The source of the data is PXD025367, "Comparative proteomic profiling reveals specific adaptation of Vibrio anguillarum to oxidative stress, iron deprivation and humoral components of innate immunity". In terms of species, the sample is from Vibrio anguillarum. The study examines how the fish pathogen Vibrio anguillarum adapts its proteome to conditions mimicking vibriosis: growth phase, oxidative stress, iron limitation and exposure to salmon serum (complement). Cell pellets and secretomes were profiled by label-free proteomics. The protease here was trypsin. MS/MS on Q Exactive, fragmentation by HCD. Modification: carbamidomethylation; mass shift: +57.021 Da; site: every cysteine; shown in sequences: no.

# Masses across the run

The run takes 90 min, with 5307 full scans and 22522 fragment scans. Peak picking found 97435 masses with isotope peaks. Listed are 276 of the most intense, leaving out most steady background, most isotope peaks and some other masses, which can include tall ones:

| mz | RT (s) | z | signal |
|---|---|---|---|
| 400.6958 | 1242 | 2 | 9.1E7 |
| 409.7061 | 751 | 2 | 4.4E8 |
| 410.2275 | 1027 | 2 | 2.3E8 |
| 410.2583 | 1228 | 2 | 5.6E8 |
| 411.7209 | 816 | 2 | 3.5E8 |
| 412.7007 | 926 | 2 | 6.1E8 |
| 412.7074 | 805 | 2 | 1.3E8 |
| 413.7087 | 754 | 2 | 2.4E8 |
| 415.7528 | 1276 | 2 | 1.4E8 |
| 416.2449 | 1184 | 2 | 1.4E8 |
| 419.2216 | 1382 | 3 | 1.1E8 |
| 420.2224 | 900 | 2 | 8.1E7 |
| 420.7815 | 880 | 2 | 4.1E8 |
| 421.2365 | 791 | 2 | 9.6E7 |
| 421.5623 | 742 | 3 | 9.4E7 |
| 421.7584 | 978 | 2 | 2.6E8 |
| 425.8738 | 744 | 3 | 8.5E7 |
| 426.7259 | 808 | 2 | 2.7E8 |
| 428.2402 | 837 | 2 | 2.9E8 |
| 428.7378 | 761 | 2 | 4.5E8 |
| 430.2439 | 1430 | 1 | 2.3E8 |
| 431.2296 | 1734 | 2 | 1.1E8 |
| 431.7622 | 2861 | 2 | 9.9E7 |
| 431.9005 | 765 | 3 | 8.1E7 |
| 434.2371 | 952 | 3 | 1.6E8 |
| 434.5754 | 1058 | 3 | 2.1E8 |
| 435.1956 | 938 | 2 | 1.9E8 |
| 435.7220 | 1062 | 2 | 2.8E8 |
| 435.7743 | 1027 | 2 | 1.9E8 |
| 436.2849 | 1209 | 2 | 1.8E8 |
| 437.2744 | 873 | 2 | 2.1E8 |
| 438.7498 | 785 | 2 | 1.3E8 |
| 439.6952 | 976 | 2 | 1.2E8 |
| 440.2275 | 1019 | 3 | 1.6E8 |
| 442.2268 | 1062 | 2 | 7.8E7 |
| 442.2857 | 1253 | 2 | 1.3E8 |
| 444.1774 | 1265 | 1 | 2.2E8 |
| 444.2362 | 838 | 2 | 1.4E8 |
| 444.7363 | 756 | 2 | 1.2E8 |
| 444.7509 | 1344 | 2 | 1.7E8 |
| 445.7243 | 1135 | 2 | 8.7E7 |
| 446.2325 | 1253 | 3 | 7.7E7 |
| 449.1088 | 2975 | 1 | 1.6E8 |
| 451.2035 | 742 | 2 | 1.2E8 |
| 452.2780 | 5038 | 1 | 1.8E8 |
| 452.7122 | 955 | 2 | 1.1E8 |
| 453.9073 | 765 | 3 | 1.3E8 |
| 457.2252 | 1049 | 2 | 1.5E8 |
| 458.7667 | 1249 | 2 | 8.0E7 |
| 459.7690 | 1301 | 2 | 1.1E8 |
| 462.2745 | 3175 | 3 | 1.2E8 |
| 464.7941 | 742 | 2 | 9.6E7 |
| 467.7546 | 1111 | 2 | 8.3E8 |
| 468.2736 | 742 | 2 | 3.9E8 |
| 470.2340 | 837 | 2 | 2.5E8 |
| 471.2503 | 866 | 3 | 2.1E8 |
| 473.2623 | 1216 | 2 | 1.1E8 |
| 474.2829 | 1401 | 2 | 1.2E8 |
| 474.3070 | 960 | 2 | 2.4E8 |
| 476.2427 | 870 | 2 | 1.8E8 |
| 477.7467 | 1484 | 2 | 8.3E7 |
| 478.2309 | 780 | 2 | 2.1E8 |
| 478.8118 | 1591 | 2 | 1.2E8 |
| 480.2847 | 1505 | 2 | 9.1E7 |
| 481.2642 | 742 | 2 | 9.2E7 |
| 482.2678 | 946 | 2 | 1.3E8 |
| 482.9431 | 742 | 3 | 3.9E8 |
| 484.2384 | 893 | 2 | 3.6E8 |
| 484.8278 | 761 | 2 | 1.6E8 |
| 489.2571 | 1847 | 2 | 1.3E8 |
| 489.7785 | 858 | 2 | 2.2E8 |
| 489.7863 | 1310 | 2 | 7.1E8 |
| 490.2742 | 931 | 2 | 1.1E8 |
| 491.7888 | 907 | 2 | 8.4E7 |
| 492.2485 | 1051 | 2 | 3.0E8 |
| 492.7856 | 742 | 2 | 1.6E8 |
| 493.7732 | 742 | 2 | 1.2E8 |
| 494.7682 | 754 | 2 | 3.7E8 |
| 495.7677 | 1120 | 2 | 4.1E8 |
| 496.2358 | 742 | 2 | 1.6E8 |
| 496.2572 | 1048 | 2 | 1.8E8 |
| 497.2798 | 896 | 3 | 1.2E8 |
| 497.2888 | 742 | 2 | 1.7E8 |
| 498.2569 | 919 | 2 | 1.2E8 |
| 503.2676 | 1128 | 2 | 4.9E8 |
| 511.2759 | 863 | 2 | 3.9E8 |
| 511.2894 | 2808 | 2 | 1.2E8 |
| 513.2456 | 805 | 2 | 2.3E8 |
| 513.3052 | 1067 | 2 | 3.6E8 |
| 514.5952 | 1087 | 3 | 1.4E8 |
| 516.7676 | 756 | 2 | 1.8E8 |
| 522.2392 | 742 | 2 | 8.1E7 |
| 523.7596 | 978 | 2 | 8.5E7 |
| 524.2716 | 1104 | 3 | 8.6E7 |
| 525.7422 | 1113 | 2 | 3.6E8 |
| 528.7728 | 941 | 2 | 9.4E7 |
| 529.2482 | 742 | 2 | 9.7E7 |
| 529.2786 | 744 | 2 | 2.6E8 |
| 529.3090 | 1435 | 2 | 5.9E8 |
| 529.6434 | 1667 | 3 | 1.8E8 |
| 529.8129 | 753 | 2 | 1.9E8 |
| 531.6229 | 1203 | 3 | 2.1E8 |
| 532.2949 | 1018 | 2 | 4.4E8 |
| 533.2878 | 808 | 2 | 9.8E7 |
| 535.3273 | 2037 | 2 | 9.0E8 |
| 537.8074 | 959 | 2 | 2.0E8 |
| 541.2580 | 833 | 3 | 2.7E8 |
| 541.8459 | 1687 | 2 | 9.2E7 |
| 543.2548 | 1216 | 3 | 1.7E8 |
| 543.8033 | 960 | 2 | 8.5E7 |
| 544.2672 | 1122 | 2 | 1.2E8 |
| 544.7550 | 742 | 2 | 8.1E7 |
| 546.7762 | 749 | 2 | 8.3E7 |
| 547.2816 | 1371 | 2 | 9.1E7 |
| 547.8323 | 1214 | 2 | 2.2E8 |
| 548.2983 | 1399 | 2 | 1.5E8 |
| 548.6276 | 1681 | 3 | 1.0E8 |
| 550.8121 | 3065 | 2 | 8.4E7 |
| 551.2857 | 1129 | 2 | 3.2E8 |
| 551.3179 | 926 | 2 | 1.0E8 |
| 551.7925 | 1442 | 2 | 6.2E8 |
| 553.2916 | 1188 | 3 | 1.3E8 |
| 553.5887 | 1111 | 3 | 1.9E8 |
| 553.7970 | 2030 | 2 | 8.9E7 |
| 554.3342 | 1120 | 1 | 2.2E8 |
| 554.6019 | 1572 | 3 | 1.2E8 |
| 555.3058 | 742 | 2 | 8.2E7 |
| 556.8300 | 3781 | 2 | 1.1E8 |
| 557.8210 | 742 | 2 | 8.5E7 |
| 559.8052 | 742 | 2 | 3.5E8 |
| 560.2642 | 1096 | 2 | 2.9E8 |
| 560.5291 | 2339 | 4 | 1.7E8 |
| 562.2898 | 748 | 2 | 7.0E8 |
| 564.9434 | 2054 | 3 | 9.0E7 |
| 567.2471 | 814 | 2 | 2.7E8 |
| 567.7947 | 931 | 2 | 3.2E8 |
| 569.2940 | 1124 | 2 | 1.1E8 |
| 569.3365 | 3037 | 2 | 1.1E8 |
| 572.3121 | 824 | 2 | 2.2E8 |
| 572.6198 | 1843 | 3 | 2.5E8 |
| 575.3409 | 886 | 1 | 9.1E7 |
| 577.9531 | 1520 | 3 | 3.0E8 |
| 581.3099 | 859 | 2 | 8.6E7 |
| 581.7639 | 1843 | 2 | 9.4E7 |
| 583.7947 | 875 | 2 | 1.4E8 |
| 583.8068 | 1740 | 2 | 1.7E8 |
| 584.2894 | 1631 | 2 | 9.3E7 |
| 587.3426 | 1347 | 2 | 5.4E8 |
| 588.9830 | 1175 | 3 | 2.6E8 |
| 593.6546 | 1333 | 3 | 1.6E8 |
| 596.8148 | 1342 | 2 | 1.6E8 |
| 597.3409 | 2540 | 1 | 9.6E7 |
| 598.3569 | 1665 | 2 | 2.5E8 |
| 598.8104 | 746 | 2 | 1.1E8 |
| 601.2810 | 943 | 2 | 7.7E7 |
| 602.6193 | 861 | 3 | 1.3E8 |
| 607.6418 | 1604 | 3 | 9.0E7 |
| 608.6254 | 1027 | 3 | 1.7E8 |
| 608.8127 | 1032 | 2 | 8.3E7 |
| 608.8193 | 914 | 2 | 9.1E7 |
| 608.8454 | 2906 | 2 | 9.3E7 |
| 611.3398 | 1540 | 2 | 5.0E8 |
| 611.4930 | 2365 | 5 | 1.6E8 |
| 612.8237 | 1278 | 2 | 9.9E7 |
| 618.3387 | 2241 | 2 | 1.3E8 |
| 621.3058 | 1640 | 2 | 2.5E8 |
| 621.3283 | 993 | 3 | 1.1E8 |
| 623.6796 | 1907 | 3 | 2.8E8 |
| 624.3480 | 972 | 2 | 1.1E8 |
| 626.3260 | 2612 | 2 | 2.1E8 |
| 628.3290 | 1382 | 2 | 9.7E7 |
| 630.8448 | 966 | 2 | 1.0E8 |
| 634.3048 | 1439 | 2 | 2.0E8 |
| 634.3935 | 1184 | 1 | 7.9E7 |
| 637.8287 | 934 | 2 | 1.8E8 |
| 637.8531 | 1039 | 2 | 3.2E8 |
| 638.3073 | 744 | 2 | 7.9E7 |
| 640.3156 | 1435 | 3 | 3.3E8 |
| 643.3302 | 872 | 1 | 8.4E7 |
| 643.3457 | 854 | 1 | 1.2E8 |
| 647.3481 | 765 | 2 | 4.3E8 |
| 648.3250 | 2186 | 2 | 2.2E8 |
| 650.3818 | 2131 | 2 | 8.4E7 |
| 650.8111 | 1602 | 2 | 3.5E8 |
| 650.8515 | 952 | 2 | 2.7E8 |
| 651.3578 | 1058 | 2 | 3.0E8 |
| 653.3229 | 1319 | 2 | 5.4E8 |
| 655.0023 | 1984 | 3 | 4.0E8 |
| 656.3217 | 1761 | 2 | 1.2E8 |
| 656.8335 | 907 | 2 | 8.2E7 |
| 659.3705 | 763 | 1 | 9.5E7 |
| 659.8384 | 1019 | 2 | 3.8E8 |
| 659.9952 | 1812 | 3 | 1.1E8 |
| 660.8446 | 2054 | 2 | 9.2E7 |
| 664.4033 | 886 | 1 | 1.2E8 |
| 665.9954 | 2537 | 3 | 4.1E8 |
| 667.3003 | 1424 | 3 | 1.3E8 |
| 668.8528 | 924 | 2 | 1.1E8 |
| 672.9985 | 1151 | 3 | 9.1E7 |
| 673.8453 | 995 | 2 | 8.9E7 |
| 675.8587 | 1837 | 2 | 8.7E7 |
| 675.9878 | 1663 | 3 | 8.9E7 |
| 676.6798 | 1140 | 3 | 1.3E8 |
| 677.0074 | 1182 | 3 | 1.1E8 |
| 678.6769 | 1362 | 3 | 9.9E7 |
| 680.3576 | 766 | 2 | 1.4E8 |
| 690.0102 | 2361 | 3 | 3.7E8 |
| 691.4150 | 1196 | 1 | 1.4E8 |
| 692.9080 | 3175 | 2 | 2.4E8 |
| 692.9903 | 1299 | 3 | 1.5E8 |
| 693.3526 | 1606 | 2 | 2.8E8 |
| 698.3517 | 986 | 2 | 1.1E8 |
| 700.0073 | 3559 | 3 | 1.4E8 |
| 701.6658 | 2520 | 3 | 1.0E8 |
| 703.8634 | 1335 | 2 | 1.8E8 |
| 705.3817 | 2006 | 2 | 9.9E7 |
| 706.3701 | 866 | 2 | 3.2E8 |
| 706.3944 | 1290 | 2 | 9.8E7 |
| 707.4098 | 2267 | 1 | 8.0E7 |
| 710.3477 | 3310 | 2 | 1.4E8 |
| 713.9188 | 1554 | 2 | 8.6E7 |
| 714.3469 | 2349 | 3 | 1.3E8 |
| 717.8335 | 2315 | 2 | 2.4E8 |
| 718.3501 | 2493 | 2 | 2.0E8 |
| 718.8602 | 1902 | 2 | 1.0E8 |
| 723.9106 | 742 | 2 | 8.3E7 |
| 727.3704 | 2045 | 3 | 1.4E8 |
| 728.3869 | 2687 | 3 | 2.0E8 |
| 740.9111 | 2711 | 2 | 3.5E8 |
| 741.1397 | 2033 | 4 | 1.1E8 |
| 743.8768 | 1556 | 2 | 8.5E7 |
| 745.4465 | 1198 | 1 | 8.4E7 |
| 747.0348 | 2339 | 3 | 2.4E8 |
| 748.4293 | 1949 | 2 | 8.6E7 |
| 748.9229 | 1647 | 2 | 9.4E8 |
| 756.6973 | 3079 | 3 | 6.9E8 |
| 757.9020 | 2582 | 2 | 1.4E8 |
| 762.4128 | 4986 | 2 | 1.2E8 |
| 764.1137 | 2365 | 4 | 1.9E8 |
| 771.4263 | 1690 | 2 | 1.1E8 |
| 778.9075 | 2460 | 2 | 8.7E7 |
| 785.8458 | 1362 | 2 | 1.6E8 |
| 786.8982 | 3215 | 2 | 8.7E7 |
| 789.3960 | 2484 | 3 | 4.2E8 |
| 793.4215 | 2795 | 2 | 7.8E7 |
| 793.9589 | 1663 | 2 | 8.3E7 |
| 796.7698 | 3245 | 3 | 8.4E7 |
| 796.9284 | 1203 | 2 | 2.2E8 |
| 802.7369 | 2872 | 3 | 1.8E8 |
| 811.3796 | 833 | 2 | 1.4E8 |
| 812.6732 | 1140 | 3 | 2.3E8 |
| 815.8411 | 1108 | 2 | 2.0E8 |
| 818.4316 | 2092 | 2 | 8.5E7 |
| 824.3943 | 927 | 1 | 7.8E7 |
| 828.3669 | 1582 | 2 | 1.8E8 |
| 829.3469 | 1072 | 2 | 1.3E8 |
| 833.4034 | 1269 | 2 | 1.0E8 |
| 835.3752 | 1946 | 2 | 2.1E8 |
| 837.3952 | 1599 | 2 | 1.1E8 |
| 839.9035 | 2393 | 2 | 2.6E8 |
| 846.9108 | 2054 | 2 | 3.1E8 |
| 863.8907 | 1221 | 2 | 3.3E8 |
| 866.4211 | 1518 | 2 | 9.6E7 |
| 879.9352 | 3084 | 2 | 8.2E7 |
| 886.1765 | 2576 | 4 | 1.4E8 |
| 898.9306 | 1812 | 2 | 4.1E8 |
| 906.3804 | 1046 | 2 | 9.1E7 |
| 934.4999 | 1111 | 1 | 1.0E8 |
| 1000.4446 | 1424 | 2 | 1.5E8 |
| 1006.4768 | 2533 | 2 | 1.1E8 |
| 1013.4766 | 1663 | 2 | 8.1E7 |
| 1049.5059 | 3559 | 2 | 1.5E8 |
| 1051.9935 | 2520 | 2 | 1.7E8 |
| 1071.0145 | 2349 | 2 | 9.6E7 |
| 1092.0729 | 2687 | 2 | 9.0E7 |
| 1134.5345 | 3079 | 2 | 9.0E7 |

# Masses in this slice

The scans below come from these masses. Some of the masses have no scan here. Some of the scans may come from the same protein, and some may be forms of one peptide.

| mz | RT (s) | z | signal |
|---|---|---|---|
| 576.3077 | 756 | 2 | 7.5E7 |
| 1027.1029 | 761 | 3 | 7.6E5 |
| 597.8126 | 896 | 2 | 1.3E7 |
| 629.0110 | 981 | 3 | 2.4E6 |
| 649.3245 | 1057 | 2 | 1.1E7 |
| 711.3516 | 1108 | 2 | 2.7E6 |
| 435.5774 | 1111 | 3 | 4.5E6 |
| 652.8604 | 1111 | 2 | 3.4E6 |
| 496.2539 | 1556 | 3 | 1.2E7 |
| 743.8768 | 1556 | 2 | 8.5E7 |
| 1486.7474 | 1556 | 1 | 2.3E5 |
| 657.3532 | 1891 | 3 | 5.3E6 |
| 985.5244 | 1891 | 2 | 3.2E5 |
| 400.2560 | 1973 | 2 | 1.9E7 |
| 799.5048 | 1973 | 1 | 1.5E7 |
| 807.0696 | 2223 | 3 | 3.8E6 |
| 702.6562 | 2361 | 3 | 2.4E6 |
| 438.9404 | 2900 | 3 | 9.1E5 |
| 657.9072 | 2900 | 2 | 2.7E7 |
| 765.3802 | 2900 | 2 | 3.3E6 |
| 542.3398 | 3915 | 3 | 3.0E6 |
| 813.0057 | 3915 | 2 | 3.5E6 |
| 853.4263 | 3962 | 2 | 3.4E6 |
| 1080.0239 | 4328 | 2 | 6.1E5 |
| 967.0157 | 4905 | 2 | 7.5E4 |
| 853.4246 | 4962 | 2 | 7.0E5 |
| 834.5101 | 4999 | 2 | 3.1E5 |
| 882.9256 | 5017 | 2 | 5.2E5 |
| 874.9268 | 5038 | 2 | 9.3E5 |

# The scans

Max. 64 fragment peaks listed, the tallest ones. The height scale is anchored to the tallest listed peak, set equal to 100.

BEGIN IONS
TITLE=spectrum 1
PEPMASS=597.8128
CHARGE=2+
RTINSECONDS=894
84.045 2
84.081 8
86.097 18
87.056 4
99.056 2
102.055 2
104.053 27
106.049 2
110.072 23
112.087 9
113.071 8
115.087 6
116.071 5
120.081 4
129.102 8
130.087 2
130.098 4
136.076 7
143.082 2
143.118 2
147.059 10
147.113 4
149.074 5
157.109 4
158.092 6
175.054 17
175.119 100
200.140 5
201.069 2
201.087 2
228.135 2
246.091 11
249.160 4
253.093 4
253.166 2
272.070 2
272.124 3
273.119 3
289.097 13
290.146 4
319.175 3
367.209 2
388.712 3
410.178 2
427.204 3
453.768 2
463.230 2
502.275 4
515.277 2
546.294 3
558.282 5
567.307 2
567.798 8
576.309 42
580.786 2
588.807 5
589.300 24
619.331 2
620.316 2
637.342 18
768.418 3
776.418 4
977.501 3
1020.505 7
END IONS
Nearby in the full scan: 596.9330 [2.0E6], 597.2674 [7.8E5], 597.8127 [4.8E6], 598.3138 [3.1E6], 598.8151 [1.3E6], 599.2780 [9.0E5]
Best hit: [Carbamyl]-MNIRPLHDR (highly likely)
Protein: Co-chaperonin GroES (groES, B3TP07)
Explained peaks: imm(L/I) (86.097); imm(N) (87.056); imm(M) (104.053); imm(H) (110.072); imm(R-NH3) (112.087); a1 (147.059); y1-H2O (157.109); y1-NH3 (158.092); b1 (175.054); y1 (175.119); int(NI-CO) (200.140); int(NI) (228.135); int(HD) (253.093); b2-NH3 (272.070); y2-NH3 (273.119); b2 (289.097); y2 (290.146); y5^2+ (319.175); y6-NH3^2+ (388.712); y3-NH3 (410.178); y3 (427.204); y7^2+ (453.768); int(PLHD) (463.230); y8-NH3^2+ (502.275); b4 (558.282); prec-H2O^2+ (588.807); prec-NH3^2+ (589.300); y5-H2O (619.331); y5-NH3 (620.316); y5 (637.342); b6 (768.418); y6-NH3 (776.418); b8 (1020.505)

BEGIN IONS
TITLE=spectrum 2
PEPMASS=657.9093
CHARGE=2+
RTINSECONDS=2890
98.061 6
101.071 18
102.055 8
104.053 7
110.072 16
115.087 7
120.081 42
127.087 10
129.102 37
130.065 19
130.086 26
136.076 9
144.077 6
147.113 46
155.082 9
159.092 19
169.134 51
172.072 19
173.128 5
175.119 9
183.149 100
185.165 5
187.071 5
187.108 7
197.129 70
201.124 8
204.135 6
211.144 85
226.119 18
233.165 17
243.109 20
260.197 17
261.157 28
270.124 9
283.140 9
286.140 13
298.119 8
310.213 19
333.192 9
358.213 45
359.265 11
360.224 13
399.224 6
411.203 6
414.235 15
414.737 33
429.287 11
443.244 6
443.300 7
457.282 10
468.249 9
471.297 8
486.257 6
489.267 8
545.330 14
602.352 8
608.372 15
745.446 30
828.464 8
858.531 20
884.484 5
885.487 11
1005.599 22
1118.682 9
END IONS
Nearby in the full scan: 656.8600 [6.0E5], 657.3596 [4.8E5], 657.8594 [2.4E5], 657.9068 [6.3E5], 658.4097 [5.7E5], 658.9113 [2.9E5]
Best hit: VPLFISIGEVIK (almost certain)
Protein: Elongation factor P (efp, A0A191W6S5)
Explained peaks: imm(E) (102.055); imm(F) (120.081); y1-H2O (129.102); y1-NH3 (130.086); y1 (147.113); a2 (169.134); b2 (197.129); y2 (260.197); int(GEV) (286.140); b3 (310.213); int(PLF) (358.213); y3 (359.265); int(IGEV) (399.224); a4 (429.287); b4 (457.282); int(PLFI) (471.297); y5 (545.330); y11^2+ (608.372); y7 (745.446); y8 (858.531); y9 (1005.599); y10 (1118.682)
Probably mixed in: QWLGPQLEVGGK, 2+, precursor 656.36. Ions: y2 (204.135); y3 (261.157); y4 (360.224); y5 (489.267); y6 (602.352); y9 (884.484)

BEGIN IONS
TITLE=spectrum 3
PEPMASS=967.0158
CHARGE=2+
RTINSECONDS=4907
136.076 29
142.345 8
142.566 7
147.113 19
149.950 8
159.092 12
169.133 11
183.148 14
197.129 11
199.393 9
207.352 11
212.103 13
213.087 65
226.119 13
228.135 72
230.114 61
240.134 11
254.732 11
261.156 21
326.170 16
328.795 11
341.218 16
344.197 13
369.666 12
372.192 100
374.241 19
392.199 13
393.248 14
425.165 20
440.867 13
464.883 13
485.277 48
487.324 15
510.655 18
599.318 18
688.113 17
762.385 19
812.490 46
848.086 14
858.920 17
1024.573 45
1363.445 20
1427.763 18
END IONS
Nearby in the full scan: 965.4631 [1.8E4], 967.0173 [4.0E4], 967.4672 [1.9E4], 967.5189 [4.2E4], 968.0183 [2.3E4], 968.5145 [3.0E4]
Best hit: [Gln->pyro-Glu]-QFLLNYFPDPDILLNK (almost certain)
Protein: Phosphoribosylaminoimidazole-succinocarboxamide synthase (purC, A0A289GBM4)
Explained peaks: imm(Y) (136.076); y1 (147.113); int(PD) (213.087); int(LN) (228.135); y2 (261.156); int(PDI) (326.170); int(LLN) (341.218); a3 (344.197); b3 (372.192); y3 (374.241); int(PDPD) (425.165); b4 (485.277); y4 (487.324); b5 (599.318); b6 (762.385); y7 (812.490); y9 (1024.573)

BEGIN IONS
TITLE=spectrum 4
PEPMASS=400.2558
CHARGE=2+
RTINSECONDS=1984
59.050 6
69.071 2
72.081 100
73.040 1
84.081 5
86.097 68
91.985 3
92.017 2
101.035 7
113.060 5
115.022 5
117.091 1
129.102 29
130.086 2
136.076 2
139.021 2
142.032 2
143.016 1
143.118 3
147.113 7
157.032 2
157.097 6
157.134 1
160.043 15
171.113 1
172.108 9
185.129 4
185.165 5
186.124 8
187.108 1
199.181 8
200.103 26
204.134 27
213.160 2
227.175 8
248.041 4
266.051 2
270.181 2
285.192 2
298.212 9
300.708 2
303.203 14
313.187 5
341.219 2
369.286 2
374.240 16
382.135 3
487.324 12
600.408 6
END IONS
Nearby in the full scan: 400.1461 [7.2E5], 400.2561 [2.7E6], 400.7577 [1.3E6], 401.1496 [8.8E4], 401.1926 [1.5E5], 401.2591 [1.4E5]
Best hit: [Carbamyl]-GVILAVGK (highly likely)
Protein: Co-chaperonin GroES (groES, B3TP07)
Explained peaks: imm(V) (72.081); a1 (73.040); imm(K-NH3) (84.081); imm(L/I) (86.097); b1 (101.035); y1-H2O (129.102); y1-NH3 (130.086); int(AV-CO) (143.118); y1 (147.113); int(VG) (157.097); int(LA-CO) (157.134); int(AV) (171.113); a2 (172.108); int(LA) (185.129); int(VI-CO) (185.165); y2-H2O (186.124); y2-NH3 (187.108); int(IL-CO) (199.181); b2 (200.103); y2 (204.134); int(VI) (213.160); int(IL) (227.175); a3 (285.192); int(ILA) (298.212); y6^2+ (300.708); y3 (303.203); b3 (313.187); int(LAVG) (341.219); y4 (374.240); y5 (487.324); y6 (600.408)

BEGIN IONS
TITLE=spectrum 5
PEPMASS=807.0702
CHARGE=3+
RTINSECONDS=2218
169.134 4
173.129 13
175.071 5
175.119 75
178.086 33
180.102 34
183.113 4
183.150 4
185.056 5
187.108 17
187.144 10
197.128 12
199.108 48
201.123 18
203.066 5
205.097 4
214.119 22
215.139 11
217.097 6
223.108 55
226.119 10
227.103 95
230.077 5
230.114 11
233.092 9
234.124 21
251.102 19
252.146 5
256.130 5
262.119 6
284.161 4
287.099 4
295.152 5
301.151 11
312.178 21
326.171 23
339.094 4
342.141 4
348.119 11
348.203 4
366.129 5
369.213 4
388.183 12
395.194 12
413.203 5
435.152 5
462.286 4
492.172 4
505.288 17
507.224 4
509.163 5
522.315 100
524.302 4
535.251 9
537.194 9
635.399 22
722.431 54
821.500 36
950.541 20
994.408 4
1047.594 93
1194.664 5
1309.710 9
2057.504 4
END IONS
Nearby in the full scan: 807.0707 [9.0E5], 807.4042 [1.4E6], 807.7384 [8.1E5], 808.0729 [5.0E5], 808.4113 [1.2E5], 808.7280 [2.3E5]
Best hit: YSDNGSTLSSVNFPEVSLPIHR (almost certain)
Protein: D-3-phosphoglycerate dehydrogenase (EAY07_06125, A0AAW4ATN4)
Explained peaks: int(LS-CO) (173.129); int(SS) (175.071); y1 (175.119); int(LS-H2O) (183.113); int(SD-H2O) (185.056); int(SV) (187.108); int(TL-CO) (187.144); int(TL-H2O) (197.128); int(PE-CO) (199.108); int(LS) (201.123); int(SD) (203.066); int(VN) (214.119); int(TL) (215.139); a2 (223.108); int(PE) (227.103); int(DN) (230.077); b2-H2O (233.092); int(NF-CO) (234.124); b2 (251.102); int(NF) (262.119); int(DNG) (287.099); y2-NH3 (295.152); int(SVN) (301.151); y2 (312.178); int(PEV) (326.171); b3-H2O (348.119); int(PIH) (348.203); b3 (366.129); int(SSVN) (388.183); int(PEVS) (413.203); y4-NH3 (505.288); y4 (522.315); y9^2+ (524.302); b5 (537.194); y5 (635.399); y6 (722.431); y7 (821.500); y8 (950.541); b10-H2O (994.408); y9 (1047.594); y10 (1194.664)

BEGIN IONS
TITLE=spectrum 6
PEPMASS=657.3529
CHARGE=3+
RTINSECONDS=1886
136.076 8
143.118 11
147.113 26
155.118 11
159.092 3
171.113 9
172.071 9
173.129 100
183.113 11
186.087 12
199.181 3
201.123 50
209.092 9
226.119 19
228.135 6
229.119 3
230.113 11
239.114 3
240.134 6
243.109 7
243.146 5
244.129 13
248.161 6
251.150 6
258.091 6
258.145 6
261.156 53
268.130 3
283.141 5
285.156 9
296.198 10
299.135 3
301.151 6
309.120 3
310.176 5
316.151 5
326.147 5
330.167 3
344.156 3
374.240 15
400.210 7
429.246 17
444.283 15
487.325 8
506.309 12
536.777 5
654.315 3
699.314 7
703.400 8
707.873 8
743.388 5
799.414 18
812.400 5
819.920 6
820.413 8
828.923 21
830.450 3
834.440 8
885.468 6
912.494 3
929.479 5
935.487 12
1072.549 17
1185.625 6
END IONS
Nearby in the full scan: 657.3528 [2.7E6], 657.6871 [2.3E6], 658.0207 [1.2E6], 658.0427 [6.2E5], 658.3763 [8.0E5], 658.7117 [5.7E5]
Best hit: LSLGNATQIHTMSELLNK (almost certain)
Protein: D-3-phosphoglycerate dehydrogenase (EAY07_06125, A0AAW4ATN4)
Explained peaks: int(LG-CO) (143.118); y1 (147.113); int(LG) (171.113); int(GN) (172.071); a2 (173.129); b2-H2O (183.113); int(NA) (186.087); b2 (201.123); int(LN) (228.135); int(TQ) (230.113); int(HT) (239.114); int(SLG-H2O) (240.134); int(GNA) (243.109); y2-H2O (243.146); y2-NH3 (244.129); int(IH) (251.150); int(SLG) (258.145); y2 (261.156); int(ATQ-H2O) (283.141); int(LGN) (285.156); b3-H2O (296.198); int(ATQ) (301.151); int(SEL) (330.167); int(GNAT) (344.156); y3 (374.240); y4 (487.325); y9^2+ (536.777); y6 (703.400); y12^2+ (707.873); y13^2+ (743.388); y15-H2O^2+ (819.920); y15-NH3^2+ (820.413); y15^2+ (828.923); y7 (834.440); y16^2+ (885.468); y8 (935.487); y9 (1072.549); y10 (1185.625)

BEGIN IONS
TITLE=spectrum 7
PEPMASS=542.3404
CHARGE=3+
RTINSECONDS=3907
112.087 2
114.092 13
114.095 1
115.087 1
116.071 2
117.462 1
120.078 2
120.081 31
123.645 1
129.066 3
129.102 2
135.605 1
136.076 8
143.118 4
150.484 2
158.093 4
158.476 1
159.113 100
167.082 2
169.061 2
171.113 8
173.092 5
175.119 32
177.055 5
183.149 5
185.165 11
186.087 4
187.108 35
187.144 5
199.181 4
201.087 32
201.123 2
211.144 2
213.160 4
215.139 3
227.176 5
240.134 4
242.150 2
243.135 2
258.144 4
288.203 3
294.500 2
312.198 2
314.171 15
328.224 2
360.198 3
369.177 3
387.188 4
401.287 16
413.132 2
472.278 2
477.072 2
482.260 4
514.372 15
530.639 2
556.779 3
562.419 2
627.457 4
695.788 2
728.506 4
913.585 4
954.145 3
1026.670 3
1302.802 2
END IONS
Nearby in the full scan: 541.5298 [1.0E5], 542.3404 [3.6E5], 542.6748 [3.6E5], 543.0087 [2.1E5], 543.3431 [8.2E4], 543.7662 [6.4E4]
Best hit: SVAELVLGQTLLLLR (almost certain)
Protein: D-3-phosphoglycerate dehydrogenase (EAY07_06125, A0AAW4ATN4)
Explained peaks: imm(R-NH3) (112.087); int(VA-CO) (143.118); y1-NH3 (158.093); a2 (159.113); int(VA) (171.113); int(AE-CO) (173.092); y1 (175.119); int(LV-CO) (185.165); int(GQ) (186.087); b2 (187.108); int(TL-CO) (187.144); int(LL-CO) (199.181); int(AE) (201.087); int(LV) (213.160); int(TL) (215.139); int(LL) (227.176); b3-H2O (240.134); int(EL) (243.135); b3 (258.144); y2 (288.203); int(AEL) (314.171); int(TLL) (328.224); b4-H2O (369.177); b4 (387.188); y3 (401.287); b5-H2O (482.260); y4 (514.372); y5 (627.457); y6 (728.506); y8 (913.585); y9 (1026.670)

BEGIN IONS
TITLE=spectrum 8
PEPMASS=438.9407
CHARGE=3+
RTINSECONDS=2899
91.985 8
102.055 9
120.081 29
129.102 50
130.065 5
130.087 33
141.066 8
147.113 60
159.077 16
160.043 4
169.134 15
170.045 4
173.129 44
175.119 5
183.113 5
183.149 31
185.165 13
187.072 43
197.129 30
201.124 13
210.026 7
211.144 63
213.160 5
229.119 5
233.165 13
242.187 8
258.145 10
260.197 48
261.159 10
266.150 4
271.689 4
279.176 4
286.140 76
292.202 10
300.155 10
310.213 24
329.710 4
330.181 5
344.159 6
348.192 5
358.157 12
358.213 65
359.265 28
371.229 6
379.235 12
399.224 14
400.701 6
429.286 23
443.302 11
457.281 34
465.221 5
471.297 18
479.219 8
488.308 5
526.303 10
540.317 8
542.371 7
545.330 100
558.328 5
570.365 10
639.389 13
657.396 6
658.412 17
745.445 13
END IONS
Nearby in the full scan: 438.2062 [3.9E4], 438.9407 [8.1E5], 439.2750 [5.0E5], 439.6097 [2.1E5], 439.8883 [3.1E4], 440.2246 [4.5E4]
The same neutral mass as scan 2, at another charge and at about the same time. The peaks in common include scan 2's b2, b3, b4, y1, y2, y3, y5 and y7.
Best hit: VPLFISIGEVIK (almost certain)
Protein: Elongation factor P (efp, A0A191W6S5)
Explained peaks: imm(E) (102.055); imm(F) (120.081); y1-H2O (129.102); y1-NH3 (130.087); y1 (147.113); int(GE-CO) (159.077); a2 (169.134); int(IS-CO) (173.129); int(IS-H2O) (183.113); int(PL-CO) (183.149); int(VI-CO) (185.165); int(GE) (187.072); b2 (197.129); int(IS) (201.124); int(PL) (211.144); int(VI) (213.160); int(EV) (229.119); int(LF-CO) (233.165); y2-H2O (242.187); int(SIG) (258.145); y2 (260.197); int(LF) (261.159); int(GEV) (286.140); b3-H2O (292.202); int(IGE) (300.155); b3 (310.213); y6^2+ (329.710); int(FIS-H2O) (330.181); int(FIS) (348.192); int(PLF) (358.213); y3 (359.265); int(ISIG) (371.229); int(IGEV) (399.224); a4 (429.286); b4 (457.281); int(PLFI) (471.297); y4 (488.308); a5 (542.371); y5 (545.330); int(PLFIS) (558.328); b5 (570.365); b6-H2O (639.389); b6 (657.396); y6 (658.412); y7 (745.445)

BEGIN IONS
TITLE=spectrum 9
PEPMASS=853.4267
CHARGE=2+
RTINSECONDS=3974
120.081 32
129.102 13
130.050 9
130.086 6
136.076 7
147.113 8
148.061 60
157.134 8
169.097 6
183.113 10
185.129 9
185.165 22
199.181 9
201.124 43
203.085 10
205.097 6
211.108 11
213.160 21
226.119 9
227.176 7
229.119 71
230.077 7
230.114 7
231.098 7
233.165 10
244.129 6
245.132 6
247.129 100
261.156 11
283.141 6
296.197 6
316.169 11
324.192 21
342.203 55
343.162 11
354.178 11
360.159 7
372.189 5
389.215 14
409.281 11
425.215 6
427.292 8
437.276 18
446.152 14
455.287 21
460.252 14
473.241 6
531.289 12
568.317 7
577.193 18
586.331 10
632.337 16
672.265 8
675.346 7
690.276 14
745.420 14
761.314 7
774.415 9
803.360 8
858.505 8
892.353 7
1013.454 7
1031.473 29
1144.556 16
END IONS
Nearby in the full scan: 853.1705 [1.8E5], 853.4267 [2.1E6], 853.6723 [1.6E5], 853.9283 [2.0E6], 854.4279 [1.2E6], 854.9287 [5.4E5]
Best hit: EVLIMSENDIMAIVE (almost certain)
Protein: Co-chaperonin GroES (groES, B3TP07)
Explained peaks: y1-H2O (130.050); y1 (148.061); int(AI-CO) (157.134); int(AI) (185.129); int(VL-CO) (185.165); int(LI-CO) (199.181); a2 (201.124); int(MA) (203.085); b2-H2O (211.108); int(VL) (213.160); int(LI) (227.176); b2 (229.119); int(ND) (230.077); int(IM) (245.132); y2 (247.129); int(IMA) (316.169); b3-H2O (324.192); b3 (342.203); int(NDI) (343.162); int(DIM) (360.159); a4 (427.292); b4-H2O (437.276); int(SEND) (446.152); b4 (455.287); b5-H2O (568.317); b5 (586.331); b9-H2O (1013.454); b9 (1031.473); b10 (1144.556)

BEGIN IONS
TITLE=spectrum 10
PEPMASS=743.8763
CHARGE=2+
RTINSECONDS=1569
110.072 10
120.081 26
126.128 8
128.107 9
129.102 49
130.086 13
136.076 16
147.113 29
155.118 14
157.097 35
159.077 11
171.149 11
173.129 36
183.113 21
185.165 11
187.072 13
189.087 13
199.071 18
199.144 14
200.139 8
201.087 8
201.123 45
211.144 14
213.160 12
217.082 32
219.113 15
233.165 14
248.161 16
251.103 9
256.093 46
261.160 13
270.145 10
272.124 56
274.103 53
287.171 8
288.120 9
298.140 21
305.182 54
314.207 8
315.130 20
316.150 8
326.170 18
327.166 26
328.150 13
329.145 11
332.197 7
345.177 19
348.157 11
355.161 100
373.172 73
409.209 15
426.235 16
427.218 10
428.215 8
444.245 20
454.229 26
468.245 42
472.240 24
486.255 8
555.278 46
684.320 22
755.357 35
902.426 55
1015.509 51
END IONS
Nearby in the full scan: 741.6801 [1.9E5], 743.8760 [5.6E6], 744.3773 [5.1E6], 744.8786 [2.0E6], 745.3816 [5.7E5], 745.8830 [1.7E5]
Best hit: VGDTVIFAESYGTK (almost certain)
Protein: Co-chaperonin GroES (groES, B3TP07)
Explained peaks: imm(F) (120.081); a2 (129.102); y1-NH3 (130.086); imm(Y) (136.076); y1 (147.113); b2 (157.097); int(GT) (159.077); int(TV-CO) (173.129); int(TV-H2O) (183.113); int(VI-CO) (185.165); int(DT-CO) (189.087); int(DT-H2O) (199.071); int(AE) (201.087); int(TV) (201.123); int(VI) (213.160); int(DT) (217.082); int(FA) (219.113); int(IF-CO) (233.165); y2 (248.161); int(SY) (251.103); int(GDT-H2O) (256.093); int(IF) (261.160); b3 (272.124); int(GDT) (274.103); y3-H2O (287.171); int(AES) (288.120); int(DTV-H2O) (298.140); y3 (305.182); int(TVI) (314.207); int(DTV) (316.150); int(IFA) (332.197); a4 (345.177); int(FAE) (348.157); b4-H2O (355.161); b4 (373.172); a5 (444.245); b5-H2O (454.229); y4 (468.245); b5 (472.240); y5 (555.278); y6 (684.320); y7 (755.357); y8 (902.426); y9 (1015.509)

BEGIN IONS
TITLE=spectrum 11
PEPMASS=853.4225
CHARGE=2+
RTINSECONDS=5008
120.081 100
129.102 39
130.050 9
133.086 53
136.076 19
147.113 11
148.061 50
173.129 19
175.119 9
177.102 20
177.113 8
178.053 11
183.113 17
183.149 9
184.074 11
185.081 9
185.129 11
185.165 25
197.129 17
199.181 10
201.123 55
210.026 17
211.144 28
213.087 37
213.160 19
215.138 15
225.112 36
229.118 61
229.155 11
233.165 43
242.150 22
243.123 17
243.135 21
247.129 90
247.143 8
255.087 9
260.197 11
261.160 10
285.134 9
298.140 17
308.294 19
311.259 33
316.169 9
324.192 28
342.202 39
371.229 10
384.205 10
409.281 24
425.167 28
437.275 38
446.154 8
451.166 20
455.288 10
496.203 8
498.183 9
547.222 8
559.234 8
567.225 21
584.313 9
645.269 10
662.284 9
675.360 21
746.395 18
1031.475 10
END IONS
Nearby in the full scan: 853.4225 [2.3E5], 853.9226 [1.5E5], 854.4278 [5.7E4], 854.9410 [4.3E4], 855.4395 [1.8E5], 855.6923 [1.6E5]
Same precursor as scan 9, but 17 min later. The peaks in common include scan 9's b2, b3, b4, b9, y1 and y2.
Best hit: EVLIMSENDIMAIVE (highly likely)
Protein: Co-chaperonin GroES (groES, B3TP07)
Explained peaks: y1-H2O (130.050); y1 (148.061); a2 (201.123); b2 (229.118); y2 (247.129); int(IMA) (316.169); b3-H2O (324.192); b3 (342.202); b4-H2O (437.275); int(SEND) (446.154); b4 (455.288); b9 (1031.475)

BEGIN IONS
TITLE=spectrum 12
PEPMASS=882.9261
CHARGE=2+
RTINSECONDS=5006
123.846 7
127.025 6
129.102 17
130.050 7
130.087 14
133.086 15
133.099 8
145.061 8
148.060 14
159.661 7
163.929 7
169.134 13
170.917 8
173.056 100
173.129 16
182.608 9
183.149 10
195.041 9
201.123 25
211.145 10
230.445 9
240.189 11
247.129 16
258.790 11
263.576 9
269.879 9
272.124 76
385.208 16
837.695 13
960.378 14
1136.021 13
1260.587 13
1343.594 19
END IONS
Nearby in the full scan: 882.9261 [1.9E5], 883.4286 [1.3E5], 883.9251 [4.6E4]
Best hit: [Carbamyl]-EVLIM[Oxidation]SENDIMAIVE (less likely) / [Carbamyl]-EVLIMSENDIM[Oxidation]AIVE (less likely)
Protein: Co-chaperonin GroES (groES, B3TP07), if the peptide is right
Explained peaks (best match): y1-H2O (130.050); a1 (145.061); y1 (148.060); b1 (173.056); y2 (247.129); b2 (272.124); b3 (385.208)

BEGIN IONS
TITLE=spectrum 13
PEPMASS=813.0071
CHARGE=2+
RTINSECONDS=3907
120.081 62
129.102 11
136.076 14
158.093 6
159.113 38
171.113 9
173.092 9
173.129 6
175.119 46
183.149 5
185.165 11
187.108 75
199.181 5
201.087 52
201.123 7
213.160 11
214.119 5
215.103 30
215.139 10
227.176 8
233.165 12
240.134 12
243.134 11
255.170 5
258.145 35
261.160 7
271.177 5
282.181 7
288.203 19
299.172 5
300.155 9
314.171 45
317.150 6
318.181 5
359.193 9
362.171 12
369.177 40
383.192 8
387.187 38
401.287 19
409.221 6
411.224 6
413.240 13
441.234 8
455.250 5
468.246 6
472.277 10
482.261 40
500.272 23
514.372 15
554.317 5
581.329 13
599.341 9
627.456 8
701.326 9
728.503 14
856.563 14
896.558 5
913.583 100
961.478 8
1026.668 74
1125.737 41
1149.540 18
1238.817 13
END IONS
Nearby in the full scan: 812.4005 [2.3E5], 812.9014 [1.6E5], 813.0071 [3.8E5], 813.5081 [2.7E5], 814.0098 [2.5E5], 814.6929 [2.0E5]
The same neutral mass as scan 7, at another charge and at about the same time. Shared peaks include scan 7's y1, y2, y3, y4, y5, y6, y8 and y9.
Best hit: SVAELVLGQTLLLLR (almost certain)
Protein: D-3-phosphoglycerate dehydrogenase (EAY07_06125, A0AAW4ATN4)
Explained peaks: y1-NH3 (158.093); a2 (159.113); int(VA) (171.113); int(AE-CO) (173.092); y1 (175.119); int(LV-CO) (185.165); b2 (187.108); int(LL-CO) (199.181); int(AE) (201.087); int(LV) (213.160); int(TL) (215.139); int(LL) (227.176); b3-H2O (240.134); int(EL) (243.134); b3 (258.145); y2-NH3 (271.177); y2 (288.203); int(LGQ) (299.172); int(VAE) (300.155); int(AEL) (314.171); a4 (359.193); b4-H2O (369.177); b4 (387.187); y3 (401.287); int(VAEL) (413.240); a5 (472.277); b5-H2O (482.261); b5 (500.272); y4 (514.372); b6-H2O (581.329); b6 (599.341); y5 (627.456); y6 (728.503); y7 (856.563); y8-NH3 (896.558); y8 (913.583); y9 (1026.668); y10 (1125.737); y11 (1238.817)

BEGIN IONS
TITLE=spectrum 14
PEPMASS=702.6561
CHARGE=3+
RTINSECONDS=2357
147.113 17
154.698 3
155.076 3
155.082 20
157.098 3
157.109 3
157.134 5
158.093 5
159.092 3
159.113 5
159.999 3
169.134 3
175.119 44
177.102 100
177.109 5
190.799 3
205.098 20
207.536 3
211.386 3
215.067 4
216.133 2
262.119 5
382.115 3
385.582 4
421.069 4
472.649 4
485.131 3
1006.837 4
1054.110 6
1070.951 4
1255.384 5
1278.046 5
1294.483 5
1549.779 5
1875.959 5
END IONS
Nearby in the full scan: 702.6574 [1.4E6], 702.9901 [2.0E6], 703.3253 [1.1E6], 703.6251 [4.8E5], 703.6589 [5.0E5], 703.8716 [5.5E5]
Best hit: unknown

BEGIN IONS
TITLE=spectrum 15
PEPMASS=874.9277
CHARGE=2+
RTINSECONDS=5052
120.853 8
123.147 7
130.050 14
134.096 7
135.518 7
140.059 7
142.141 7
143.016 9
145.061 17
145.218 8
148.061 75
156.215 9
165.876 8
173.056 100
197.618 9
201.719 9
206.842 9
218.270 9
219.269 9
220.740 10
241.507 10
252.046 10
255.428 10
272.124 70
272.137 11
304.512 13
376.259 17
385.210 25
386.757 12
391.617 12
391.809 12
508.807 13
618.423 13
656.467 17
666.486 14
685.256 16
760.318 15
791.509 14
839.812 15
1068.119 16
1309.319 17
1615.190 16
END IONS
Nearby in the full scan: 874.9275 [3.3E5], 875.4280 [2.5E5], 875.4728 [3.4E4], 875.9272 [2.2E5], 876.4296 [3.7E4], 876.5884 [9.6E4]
Best hit: [Carbamyl]-EVLIMSENDIMAIVE (about even)
Protein: Co-chaperonin GroES (groES, B3TP07), if the peptide is right
Explained peaks: y1-H2O (130.050); a1 (145.061); y1 (148.061); b1 (173.056); b2 (272.124); b3 (385.210)

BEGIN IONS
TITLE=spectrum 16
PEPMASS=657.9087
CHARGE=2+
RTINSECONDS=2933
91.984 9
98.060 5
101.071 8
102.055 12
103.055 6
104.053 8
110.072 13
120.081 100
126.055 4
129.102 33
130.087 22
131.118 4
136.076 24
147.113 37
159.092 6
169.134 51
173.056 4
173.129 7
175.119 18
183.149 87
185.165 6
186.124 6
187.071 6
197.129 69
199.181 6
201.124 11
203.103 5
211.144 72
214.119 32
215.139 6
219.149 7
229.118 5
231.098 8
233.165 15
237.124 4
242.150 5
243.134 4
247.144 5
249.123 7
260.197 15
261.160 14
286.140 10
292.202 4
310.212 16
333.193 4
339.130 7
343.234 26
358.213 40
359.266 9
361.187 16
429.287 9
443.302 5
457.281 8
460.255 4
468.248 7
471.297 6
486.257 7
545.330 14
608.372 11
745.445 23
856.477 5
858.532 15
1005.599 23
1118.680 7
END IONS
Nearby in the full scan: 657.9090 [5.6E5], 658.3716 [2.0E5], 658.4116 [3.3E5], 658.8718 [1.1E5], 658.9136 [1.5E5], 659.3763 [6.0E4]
The same precursor as scan 2. Recurring here: scan 2's y2, y3, y5, y7, y8, y9, y10 and y11^2+.
Best hit: VPLFISIGEVIK (almost certain)
Protein: Elongation factor P (efp, A0A191W6S5)
Explained peaks: imm(E) (102.055); imm(F) (120.081); y1-H2O (129.102); y1-NH3 (130.087); y1 (147.113); a2 (169.134); int(IS-CO) (173.129); int(PL-CO) (183.149); int(GE) (187.071); b2 (197.129); int(IS) (201.124); int(PL) (211.144); int(EV) (229.118); int(LF-CO) (233.165); y2 (260.197); int(LF) (261.160); int(GEV) (286.140); b3-H2O (292.202); b3 (310.212); int(PLF) (358.213); y3 (359.266); a4 (429.287); b4 (457.281); int(PLFI) (471.297); y5 (545.330); y11^2+ (608.372); y7 (745.445); y8 (858.532); y9 (1005.599); y10 (1118.680)

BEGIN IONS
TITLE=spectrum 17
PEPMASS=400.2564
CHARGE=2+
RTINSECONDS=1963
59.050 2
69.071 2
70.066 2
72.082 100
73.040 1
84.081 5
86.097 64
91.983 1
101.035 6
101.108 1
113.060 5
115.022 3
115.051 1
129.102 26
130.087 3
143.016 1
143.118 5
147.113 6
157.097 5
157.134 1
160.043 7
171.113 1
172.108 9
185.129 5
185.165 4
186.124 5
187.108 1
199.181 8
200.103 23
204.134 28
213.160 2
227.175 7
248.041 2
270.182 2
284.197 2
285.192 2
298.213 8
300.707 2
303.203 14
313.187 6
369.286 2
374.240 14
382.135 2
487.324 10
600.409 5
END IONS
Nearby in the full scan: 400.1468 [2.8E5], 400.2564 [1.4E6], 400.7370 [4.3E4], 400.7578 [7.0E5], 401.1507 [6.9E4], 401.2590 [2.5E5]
The same precursor as scan 4 and at about the same time. The peaks in common include scan 4's b3, y1, y2, y3, y4, y5, y6 and y6^2+.
Best hit: [Carbamyl]-GVILAVGK (highly likely)
Protein: Co-chaperonin GroES (groES, B3TP07)
Explained peaks: imm(V) (72.082); a1 (73.040); imm(K-NH3) (84.081); imm(L/I) (86.097); b1 (101.035); imm(K) (101.108); y1-H2O (129.102); y1-NH3 (130.087); int(AV-CO) (143.118); y1 (147.113); int(VG) (157.097); int(LA-CO) (157.134); int(AV) (171.113); a2 (172.108); int(LA) (185.129); int(VI-CO) (185.165); y2-H2O (186.124); y2-NH3 (187.108); int(IL-CO) (199.181); b2 (200.103); y2 (204.134); int(VI) (213.160); int(IL) (227.175); int(LAV) (284.197); a3 (285.192); int(ILA) (298.213); y6^2+ (300.707); y3 (303.203); b3 (313.187); y4 (374.240); y5 (487.324); y6 (600.409)

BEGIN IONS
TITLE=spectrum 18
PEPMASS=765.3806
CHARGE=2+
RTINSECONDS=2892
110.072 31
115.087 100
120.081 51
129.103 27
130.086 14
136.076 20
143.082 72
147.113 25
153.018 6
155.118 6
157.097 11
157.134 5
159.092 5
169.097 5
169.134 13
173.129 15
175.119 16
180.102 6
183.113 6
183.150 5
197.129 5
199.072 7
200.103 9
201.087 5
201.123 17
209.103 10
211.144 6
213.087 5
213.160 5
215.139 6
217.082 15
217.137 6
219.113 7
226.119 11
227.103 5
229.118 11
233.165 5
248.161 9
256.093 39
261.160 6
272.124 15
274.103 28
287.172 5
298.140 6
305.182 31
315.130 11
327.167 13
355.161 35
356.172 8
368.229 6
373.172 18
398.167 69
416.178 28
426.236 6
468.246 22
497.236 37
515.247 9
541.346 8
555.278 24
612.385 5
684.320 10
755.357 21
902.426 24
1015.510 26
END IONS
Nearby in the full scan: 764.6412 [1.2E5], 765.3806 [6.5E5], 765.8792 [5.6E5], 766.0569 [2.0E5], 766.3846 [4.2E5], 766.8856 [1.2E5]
Against scan 10, the neutral mass is about 43.01 Da heavier. Recurring here: scan 10's y2, y3, y4, y5, y6, y7, y8 and y9. Shifted by that mass: that scan's b2 to 200.103, b3 to 315.130, b4 to 416.178, b5 to 515.247.
Best hit: [Carbamyl]-VGDTVIFAESYGTK (highly likely)
Protein: Co-chaperonin GroES (groES, B3TP07)
Explained peaks: a1 (115.087); imm(F) (120.081); y1-H2O (129.103); y1-NH3 (130.086); imm(Y) (136.076); b1 (143.082); y1 (147.113); int(TV-CO) (173.129); int(TV-H2O) (183.113); int(DT-H2O) (199.072); b2 (200.103); int(AE) (201.087); int(TV) (201.123); int(VI) (213.160); int(DT) (217.082); int(FA) (219.113); int(IF-CO) (233.165); y2 (248.161); int(GDT-H2O) (256.093); int(IF) (261.160); int(GDT) (274.103); y3-H2O (287.172); y3 (305.182); b3 (315.130); int(GDTV) (373.172); b4-H2O (398.167); b4 (416.178); y4 (468.246); b5-H2O (497.236); b5 (515.247); y5 (555.278); y6 (684.320); y7 (755.357); y8 (902.426); y9 (1015.510)

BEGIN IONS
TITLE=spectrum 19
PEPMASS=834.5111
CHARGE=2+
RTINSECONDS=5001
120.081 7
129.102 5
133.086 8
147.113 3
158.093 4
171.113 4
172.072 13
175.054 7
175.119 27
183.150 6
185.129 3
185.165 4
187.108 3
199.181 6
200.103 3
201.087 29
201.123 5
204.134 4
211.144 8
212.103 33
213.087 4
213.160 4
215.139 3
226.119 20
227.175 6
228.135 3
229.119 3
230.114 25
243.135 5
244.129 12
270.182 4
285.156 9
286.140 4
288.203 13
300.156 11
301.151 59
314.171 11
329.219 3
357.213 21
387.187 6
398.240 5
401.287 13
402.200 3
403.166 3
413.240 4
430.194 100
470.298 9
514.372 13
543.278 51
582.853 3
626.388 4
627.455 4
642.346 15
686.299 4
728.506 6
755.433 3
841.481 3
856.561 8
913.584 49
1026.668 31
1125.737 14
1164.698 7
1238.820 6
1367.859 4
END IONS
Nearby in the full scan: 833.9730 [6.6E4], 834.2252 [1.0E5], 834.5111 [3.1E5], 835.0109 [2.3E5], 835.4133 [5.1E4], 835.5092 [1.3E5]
Compared with scan 13, this peptide measures about 43.01 Da heavier. The peaks in common include that scan's y4, y5, y6, y7, y8, y9, y10 and y11. Moved by the same mass: scan 13's b2 to 230.114, b3 to 301.151, b4 to 430.194, b5 to 543.278, b6 to 642.346.
Best hit: [Carbamyl]-SVAELVLGQTLLLLR (highly likely)
Protein: D-3-phosphoglycerate dehydrogenase (EAY07_06125, A0AAW4ATN4)
Explained peaks: y1-NH3 (158.093); int(VA) (171.113); y1 (175.119); int(LV-CO) (185.165); int(LL-CO) (199.181); int(AE) (201.087); b2-H2O (212.103); int(LV) (213.160); int(TL) (215.139); int(LL) (227.175); b2 (230.114); int(EL) (243.135); int(VLG) (270.182); y2 (288.203); int(VAE) (300.156); b3 (301.151); int(AEL) (314.171); int(VLGQ) (398.240); y3 (401.287); a4 (402.200); int(VAEL) (413.240); b4 (430.194); y4 (514.372); b5 (543.278); y5 (627.455); b6 (642.346); y6 (728.506); b7 (755.433); y7 (856.561); y8 (913.584); y9 (1026.668); y10 (1125.737); y11 (1238.820); y12 (1367.859)

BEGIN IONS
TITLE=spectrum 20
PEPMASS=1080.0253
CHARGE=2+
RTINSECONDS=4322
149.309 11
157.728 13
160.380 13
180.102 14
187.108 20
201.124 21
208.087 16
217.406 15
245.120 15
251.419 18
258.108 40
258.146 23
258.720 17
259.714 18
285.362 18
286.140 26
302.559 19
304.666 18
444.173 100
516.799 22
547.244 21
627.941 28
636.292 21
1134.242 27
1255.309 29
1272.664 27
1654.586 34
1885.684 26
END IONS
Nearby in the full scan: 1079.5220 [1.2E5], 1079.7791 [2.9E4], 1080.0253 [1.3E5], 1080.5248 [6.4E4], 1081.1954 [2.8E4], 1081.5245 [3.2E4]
Best hit: no reliable match

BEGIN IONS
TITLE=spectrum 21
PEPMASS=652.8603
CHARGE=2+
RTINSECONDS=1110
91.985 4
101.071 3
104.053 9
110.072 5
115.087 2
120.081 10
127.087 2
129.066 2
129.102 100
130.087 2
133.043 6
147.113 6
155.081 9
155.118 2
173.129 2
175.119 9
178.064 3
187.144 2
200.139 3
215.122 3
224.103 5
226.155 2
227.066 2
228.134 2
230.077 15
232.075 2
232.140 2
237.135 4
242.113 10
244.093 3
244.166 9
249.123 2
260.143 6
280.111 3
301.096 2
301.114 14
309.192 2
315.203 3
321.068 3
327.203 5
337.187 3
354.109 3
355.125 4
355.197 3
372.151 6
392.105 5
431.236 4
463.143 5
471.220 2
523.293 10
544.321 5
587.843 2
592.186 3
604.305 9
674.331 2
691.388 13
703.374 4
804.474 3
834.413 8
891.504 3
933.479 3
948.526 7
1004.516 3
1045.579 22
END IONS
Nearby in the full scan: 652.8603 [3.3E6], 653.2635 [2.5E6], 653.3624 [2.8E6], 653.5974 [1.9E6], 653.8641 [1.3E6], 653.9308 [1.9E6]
Best hit: MKPGSIFINAAR (almost certain)
Protein: D-3-phosphoglycerate dehydrogenase (EAY07_06125, A0AAW4ATN4)
Explained peaks: imm(M) (104.053); imm(F) (120.081); y1 (175.119); int(PGS-H2O) (224.103); int(PGS) (242.113); b2 (260.143); int(PGSI) (355.197); y4 (431.236); y10^2+ (523.293); y5 (544.321); y6 (691.388); y7 (804.474); y8 (891.504); y9 (948.526); y10 (1045.579)
Probably mixed in: DNAAVMVGSEVGR, 2+, precursor 652.82. Ions: b2 (230.077); y2 (232.140); b3 (301.114); b4 (372.151); b5 (471.220); y6 (604.305); y7 (703.374); y8 (834.413); y9 (933.479); y10 (1004.516)

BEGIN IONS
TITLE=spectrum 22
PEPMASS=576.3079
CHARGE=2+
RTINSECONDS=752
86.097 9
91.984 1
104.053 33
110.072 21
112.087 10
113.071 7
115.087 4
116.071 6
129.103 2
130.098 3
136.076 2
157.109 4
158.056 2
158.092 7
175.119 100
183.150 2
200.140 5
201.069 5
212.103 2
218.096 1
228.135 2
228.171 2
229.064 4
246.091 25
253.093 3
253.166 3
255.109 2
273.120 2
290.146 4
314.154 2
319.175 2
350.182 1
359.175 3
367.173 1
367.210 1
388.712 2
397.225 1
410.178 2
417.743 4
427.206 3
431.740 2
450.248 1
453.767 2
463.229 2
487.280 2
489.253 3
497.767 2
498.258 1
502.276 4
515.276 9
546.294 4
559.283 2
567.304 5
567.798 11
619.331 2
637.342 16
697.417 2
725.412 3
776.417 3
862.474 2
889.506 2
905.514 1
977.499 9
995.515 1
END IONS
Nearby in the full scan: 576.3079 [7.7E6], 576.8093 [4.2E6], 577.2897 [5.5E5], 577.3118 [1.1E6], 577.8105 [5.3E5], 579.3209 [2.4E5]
Against scan 1, the neutral mass is about 43.01 Da lighter. Recurring here: scan 1's y1, y2, y3, y5, y5^2+ and y7^2+. Moved by the same mass: that scan's b2 to 246.091, b4 to 515.276, b6 to 725.412, b8 to 977.499.
Best hit: MNIRPLHDR (almost certain)
Protein: Co-chaperonin GroES (groES, B3TP07)
Explained peaks: imm(L/I) (86.097); imm(M) (104.053); imm(H) (110.072); imm(R-NH3) (112.087); y1-H2O (157.109); y1-NH3 (158.092); y1 (175.119); int(NI-CO) (200.140); a2 (218.096); int(NI) (228.135); b2-NH3 (229.064); b2 (246.091); int(HD) (253.093); y2-NH3 (273.120); y2 (290.146); y5^2+ (319.175); b3 (359.175); y6-NH3^2+ (388.712); y6^2+ (397.225); y3-NH3 (410.178); y3 (427.206); b7^2+ (431.740); y7^2+ (453.767); int(PLHD) (463.229); a4 (487.280); b8^2+ (489.253); y8-NH3^2+ (502.276); b4 (515.276); prec-H2O^2+ (567.304); prec-NH3^2+ (567.798); y5-H2O (619.331); y5 (637.342); a6 (697.417); b6 (725.412); y6-NH3 (776.417); b7 (862.474); y7-NH3 (889.506); b8 (977.499)

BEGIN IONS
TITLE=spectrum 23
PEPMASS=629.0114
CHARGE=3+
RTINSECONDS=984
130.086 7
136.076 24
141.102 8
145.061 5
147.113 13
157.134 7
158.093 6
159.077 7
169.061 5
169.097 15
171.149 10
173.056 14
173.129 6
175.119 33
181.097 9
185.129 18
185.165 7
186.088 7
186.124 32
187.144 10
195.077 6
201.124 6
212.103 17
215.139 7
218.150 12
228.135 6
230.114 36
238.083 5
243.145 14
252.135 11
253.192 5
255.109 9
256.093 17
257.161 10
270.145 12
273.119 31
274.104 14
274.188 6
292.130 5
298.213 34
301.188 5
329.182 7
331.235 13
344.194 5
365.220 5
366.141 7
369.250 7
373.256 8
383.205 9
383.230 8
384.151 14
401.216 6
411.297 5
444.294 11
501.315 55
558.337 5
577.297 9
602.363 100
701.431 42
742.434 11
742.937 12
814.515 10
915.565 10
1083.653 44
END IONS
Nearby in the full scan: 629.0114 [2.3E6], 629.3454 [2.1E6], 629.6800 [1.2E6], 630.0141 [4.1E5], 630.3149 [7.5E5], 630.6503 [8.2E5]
Best hit: GDTQGTGGKPATLVTGAVVR (almost certain)
Protein: Elongation factor P (efp, A0A191W6S5)
Explained peaks: int(PA-CO) (141.102); a2 (145.061); y1-NH3 (158.093); int(GT) (159.077); int(PA) (169.097); b2 (173.056); int(VT-CO) (173.129); y1 (175.119); int(QG) (186.088); int(GK) (186.124); int(TL-CO) (187.144); int(VT) (201.124); int(TQ-H2O) (212.103); int(TL) (215.139); int(GAV) (228.135); int(TQ) (230.114); int(GGK) (243.145); int(PAT-H2O) (252.135); b3-H2O (256.093); y2-NH3 (257.161); int(PAT) (270.145); int(GTGG) (273.119); b3 (274.104); y2 (274.188); int(VTGA) (329.182); int(TGGK) (344.194); y3 (373.256); int(PATL) (383.230); b4-H2O (384.151); y4 (444.294); y5 (501.315); y6 (602.363); y7 (701.431); y16^2+ (742.434); y16^2+ isotope (742.937); y8 (814.515); y9 (915.565); y11 (1083.653)

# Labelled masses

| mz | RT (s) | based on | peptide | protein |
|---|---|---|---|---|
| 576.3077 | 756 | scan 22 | MNIRPLHDR | groES |
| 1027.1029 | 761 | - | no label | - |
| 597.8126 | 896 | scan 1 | [Carbamyl]-MNIRPLHDR | groES |
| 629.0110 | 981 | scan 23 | GDTQGTGGKPATLVTGAVVR | efp |
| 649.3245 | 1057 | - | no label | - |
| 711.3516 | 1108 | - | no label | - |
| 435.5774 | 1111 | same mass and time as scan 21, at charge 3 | MKPGSIFINAAR | D-3-phosphoglycerate dehydrogenase (A0AAW4ATN4) |
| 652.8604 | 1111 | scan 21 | MKPGSIFINAAR | D-3-phosphoglycerate dehydrogenase (A0AAW4ATN4) |
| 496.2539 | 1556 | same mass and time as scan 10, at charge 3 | VGDTVIFAESYGTK | groES |
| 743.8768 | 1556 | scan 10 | VGDTVIFAESYGTK | groES |
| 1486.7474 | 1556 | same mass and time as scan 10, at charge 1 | VGDTVIFAESYGTK | groES |
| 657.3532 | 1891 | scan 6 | LSLGNATQIHTMSELLNK | D-3-phosphoglycerate dehydrogenase (A0AAW4ATN4) |
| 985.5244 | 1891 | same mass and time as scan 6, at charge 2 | LSLGNATQIHTMSELLNK | D-3-phosphoglycerate dehydrogenase (A0AAW4ATN4) |
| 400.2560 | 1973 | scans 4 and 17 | [Carbamyl]-GVILAVGK | groES |
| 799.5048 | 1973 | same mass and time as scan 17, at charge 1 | [Carbamyl]-GVILAVGK | groES |
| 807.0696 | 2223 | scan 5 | YSDNGSTLSSVNFPEVSLPIHR | D-3-phosphoglycerate dehydrogenase (A0AAW4ATN4) |
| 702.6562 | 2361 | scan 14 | no label | - |
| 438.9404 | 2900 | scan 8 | VPLFISIGEVIK | efp |
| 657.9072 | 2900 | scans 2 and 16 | VPLFISIGEVIK | efp |
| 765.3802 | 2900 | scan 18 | [Carbamyl]-VGDTVIFAESYGTK | groES |
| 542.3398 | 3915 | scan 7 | SVAELVLGQTLLLLR | D-3-phosphoglycerate dehydrogenase (A0AAW4ATN4) |
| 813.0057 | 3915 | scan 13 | SVAELVLGQTLLLLR | D-3-phosphoglycerate dehydrogenase (A0AAW4ATN4) |
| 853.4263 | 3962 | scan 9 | EVLIMSENDIMAIVE | groES |
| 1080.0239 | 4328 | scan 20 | no label | - |
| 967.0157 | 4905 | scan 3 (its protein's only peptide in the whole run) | [Gln->pyro-Glu]-QFLLNYFPDPDILLNK | purC (rests on one peptide) |
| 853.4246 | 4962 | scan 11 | EVLIMSENDIMAIVE | groES |
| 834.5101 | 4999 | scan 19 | [Carbamyl]-SVAELVLGQTLLLLR | D-3-phosphoglycerate dehydrogenase (A0AAW4ATN4) |
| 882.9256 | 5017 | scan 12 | [Carbamyl]-EVLIM[Oxidation]SENDIMAIVE (only a guess) | groES, if the peptide is right |
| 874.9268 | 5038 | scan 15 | [Carbamyl]-EVLIMSENDIMAIVE (only a guess) | groES, if the peptide is right |

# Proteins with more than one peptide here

- Scans 1, 4, 9, 10, 11, 17, 18 and 22: 4 peptides of Co-chaperonin GroES (groES, B3TP07). These scans cover residues 1-9, 38-45, 61-74 and 82-96 of its 96 residues. Scans 12 and 15 may belong here too.
- Scans 2, 8, 16 and 23: 2 peptides of Elongation factor P (efp, A0A191W6S5). These scans cover residues 144-175 of its 188 residues.
- Scans 5, 6, 7, 13, 19 and 21: 4 peptides of D-3-phosphoglycerate dehydrogenase (EAY07_06125, A0AAW4ATN4). These scans cover residues 111-125, 186-203, 229-240 and 315-336 of its 409 residues.